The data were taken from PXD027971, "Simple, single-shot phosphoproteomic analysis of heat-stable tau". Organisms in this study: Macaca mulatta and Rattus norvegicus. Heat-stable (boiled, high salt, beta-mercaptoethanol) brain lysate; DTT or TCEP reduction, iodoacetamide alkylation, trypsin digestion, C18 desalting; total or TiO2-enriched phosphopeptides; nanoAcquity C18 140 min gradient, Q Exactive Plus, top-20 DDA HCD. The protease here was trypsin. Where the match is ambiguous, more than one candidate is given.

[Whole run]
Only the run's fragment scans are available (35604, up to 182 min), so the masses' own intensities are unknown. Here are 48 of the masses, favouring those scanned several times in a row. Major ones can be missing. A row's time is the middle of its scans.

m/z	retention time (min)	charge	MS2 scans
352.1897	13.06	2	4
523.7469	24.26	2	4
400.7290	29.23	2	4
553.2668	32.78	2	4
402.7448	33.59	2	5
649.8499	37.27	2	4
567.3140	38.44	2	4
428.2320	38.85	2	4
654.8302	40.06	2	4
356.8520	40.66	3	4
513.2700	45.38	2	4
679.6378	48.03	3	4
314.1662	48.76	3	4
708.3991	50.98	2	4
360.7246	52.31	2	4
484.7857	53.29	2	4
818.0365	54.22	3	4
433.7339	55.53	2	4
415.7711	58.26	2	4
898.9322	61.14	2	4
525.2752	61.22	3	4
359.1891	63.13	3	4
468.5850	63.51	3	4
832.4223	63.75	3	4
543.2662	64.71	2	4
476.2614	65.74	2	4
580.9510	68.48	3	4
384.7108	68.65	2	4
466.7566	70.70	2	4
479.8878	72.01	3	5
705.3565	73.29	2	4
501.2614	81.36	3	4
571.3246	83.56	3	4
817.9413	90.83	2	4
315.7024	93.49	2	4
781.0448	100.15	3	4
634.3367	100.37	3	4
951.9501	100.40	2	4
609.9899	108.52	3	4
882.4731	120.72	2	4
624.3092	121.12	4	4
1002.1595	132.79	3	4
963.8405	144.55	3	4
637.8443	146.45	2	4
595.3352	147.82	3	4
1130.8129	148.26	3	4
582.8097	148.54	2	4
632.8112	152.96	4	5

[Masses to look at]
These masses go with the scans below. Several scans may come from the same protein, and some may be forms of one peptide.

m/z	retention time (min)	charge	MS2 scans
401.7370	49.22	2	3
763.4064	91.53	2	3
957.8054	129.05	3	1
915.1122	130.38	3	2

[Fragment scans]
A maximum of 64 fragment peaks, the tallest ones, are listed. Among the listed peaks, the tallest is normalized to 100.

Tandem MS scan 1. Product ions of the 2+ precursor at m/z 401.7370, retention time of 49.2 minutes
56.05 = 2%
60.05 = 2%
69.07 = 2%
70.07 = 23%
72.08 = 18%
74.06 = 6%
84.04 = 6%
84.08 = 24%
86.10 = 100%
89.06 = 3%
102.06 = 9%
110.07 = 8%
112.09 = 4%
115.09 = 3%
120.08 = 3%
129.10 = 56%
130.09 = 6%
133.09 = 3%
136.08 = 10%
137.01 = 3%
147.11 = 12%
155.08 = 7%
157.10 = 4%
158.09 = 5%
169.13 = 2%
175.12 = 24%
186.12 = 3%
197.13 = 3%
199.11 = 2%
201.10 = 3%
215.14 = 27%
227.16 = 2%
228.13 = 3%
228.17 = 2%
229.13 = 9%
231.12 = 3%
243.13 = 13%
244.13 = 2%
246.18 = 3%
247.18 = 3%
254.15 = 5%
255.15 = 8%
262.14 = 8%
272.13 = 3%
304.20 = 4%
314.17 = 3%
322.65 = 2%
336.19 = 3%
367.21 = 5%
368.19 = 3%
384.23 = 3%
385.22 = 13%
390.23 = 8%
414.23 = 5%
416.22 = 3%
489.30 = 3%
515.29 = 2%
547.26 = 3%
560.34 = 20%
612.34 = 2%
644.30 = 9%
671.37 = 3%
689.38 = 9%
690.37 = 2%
Fragment ions: 147.11 y1, 390.23 y3, 489.30 y4, 560.34 y5, 689.38 y6, 243.13 b2, 314.17 b3, 129.10 y1-H2O, 130.09 y1-NH3, 671.37 y6-H2O, 336.19 y6-H2O^2, 215.14 a2, 244.13 internal DK, 414.23 internal AVDK, 72.08 imm V, 84.04 imm E-H2O, 84.08 imm K-NH3, 86.10 imm L/I, 102.06 imm E
Rank 1: LEAVDKK, 85%; else LEAVKDK, 5%
Source protein: L3MBTL histone methyl-lysine binding protein 3 (L3MBTL3, H9ZEE6)

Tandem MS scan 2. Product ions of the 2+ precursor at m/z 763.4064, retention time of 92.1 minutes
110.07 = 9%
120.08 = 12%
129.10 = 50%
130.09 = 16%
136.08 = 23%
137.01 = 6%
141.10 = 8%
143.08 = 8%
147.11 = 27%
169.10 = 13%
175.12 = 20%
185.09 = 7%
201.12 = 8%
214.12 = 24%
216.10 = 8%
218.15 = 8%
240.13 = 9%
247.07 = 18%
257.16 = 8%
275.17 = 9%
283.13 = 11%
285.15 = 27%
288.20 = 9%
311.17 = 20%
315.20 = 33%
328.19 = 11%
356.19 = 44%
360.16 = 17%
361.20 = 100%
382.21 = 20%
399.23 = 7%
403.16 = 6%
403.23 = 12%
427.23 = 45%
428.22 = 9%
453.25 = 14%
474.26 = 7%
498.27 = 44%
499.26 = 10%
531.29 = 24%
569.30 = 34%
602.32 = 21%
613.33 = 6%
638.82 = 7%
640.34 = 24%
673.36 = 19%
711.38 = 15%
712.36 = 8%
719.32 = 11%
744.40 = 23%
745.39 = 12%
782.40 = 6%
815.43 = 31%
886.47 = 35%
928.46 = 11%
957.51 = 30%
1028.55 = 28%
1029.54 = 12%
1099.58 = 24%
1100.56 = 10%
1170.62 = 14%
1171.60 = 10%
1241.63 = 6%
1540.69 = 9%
Fragment ions: 147.11 y1, 218.15 y2, 275.17 y3, 403.23 y5, 474.26 y6, 531.29 y7, 602.32 y8, 673.36 y9, 744.40 y10, 815.43 y11, 886.47 y12, 957.51 y13, 1028.55 y14, 1099.58 y15, 1170.62 y16, 143.08 b2, 214.12 b3, 285.15 b4, 356.19 b5, 427.23 b6, 498.27 b7, 569.30 b8, 640.34 b9, 711.38 b10, 129.10 y1-H2O, 130.09 y1-NH3, 201.12 y2-NH3, 257.16 y3-H2O, 328.19 y4-H2O, 399.23 a6
Rank 1: AAAAAAAAAAAAAAGAGAGAK, 99%
Source protein: Solute carrier family 12 member 2 (SLC12A2, H9FYQ0)

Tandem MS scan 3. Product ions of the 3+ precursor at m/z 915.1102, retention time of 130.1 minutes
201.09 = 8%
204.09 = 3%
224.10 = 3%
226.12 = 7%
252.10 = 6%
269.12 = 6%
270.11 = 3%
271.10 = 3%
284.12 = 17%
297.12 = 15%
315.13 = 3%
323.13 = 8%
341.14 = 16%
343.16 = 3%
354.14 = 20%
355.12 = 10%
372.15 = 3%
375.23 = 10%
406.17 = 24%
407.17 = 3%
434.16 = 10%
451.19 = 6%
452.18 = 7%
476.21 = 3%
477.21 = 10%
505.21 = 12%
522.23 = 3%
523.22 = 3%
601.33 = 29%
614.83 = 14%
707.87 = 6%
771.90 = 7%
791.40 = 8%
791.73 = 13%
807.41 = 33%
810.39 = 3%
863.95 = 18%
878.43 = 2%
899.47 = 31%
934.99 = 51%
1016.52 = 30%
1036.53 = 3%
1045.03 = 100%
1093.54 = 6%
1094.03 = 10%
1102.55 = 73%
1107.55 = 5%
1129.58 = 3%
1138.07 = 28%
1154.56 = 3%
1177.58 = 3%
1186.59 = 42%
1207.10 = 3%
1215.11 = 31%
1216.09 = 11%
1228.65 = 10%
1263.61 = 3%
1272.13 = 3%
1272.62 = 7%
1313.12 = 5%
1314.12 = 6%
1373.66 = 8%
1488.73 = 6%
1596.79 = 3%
Fragment ions: 375.23 y3, 601.33 y5, 1228.65 y10, 614.83 y10^2, 707.87 y12^2, 771.90 y13^2, 807.41 y14^2, 863.95 y15^2, 899.47 y16^2, 934.99 y17^2, 1016.52 y18^2, 1045.03 y19^2, 1102.55 y20^2, 1138.07 y21^2, 1186.59 y22^2, 1215.11 y23^2, 1272.13 y24^2, 201.09 b2, 315.13 b3, 372.15 b4, 1596.79 y14-NH3, 1036.53 y19-NH3^2, 1093.54 y20-H2O^2, 1094.03 y20-NH3^2, 1177.58 y22-H2O^2, 1263.61 y24-NH3^2, 297.12 b3-H2O, 354.14 b4-H2O, 355.12 b4-NH3, 451.19 b5-H2O, 452.18 b5-NH3, 522.23 b6-H2O, 523.22 b6-NH3, 226.12 internal GPA, 269.12 internal NGP, 284.12 internal PAD, 341.14 internal GPAD, 1272.62 y24^2+i
Rank 1: EANGPADGYAAIAQADRLTQEPESIR, 99%
Source protein: Clathrin light chain (CLTB, H9FPR6)

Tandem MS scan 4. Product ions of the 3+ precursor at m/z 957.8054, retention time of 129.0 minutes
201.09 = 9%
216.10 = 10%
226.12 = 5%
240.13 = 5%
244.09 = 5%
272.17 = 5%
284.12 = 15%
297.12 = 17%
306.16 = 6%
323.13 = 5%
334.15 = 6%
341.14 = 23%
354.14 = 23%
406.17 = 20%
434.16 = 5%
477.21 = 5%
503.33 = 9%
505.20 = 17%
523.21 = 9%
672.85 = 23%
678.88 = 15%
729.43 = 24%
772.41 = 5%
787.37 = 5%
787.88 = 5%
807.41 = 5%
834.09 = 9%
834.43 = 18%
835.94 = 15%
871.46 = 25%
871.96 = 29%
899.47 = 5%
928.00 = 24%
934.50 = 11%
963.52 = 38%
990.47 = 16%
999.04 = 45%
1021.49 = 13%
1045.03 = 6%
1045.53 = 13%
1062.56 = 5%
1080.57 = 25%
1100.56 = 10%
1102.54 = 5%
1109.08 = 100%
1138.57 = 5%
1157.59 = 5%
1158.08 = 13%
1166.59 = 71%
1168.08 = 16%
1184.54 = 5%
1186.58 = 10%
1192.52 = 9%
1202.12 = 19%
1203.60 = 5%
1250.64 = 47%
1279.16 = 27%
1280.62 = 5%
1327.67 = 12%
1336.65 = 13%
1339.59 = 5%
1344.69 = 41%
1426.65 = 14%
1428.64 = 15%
Against scan 3, the neutral mass is about 128.09 Da heavier. The peaks in common include scan 3's b2. Shifted by that mass, divided by the ion's charge: that scan's y3 to 503.33 (y4 here), y5 to 729.43 (y6 here), y10^2 to 678.88 (y11^2 here), y13^2 to 835.94 (y14^2 here), y14^2 to 871.46 (y15^2 here).
Fragment ions: 503.33 y4, 729.43 y6, 678.88 y11^2, 835.94 y14^2, 871.46 y15^2, 928.00 y16^2, 963.52 y17^2, 999.04 y18^2, 1080.57 y19^2, 1109.08 y20^2, 1166.59 y21^2, 1202.12 y22^2, 1250.64 y23^2, 1279.16 y24^2, 201.09 b2, 1100.56 y20-NH3^2, 1157.59 y21-H2O^2, 1158.08 y21-NH3^2, 297.12 b3-H2O, 354.14 b4-H2O, 523.21 b6-NH3, 226.12 internal GPA, 244.09 internal ADG, 284.12 internal PAD, 341.14 internal GPAD, 871.96 y15^2+i
Rank 1: EANGPADGYAAIAQADRLTQEPESIRK, 90%
Source protein: Clathrin light chain (CLTB, H9FPR6)

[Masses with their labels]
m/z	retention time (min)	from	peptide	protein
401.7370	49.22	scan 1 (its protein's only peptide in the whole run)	LEAVDKK	L3MBTL3 (rests on one peptide)
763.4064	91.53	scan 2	AAAAAAAAAAAAAAGAGAGAK	SLC12A2
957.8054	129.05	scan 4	EANGPADGYAAIAQADRLTQEPESIRK	CLTB
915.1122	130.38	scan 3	EANGPADGYAAIAQADRLTQEPESIR	CLTB

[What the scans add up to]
- Scans 3 and 4: 2 peptides of Clathrin light chain (CLTB, H9FPR6). These scans cover residues 79-105 of its 229 residues.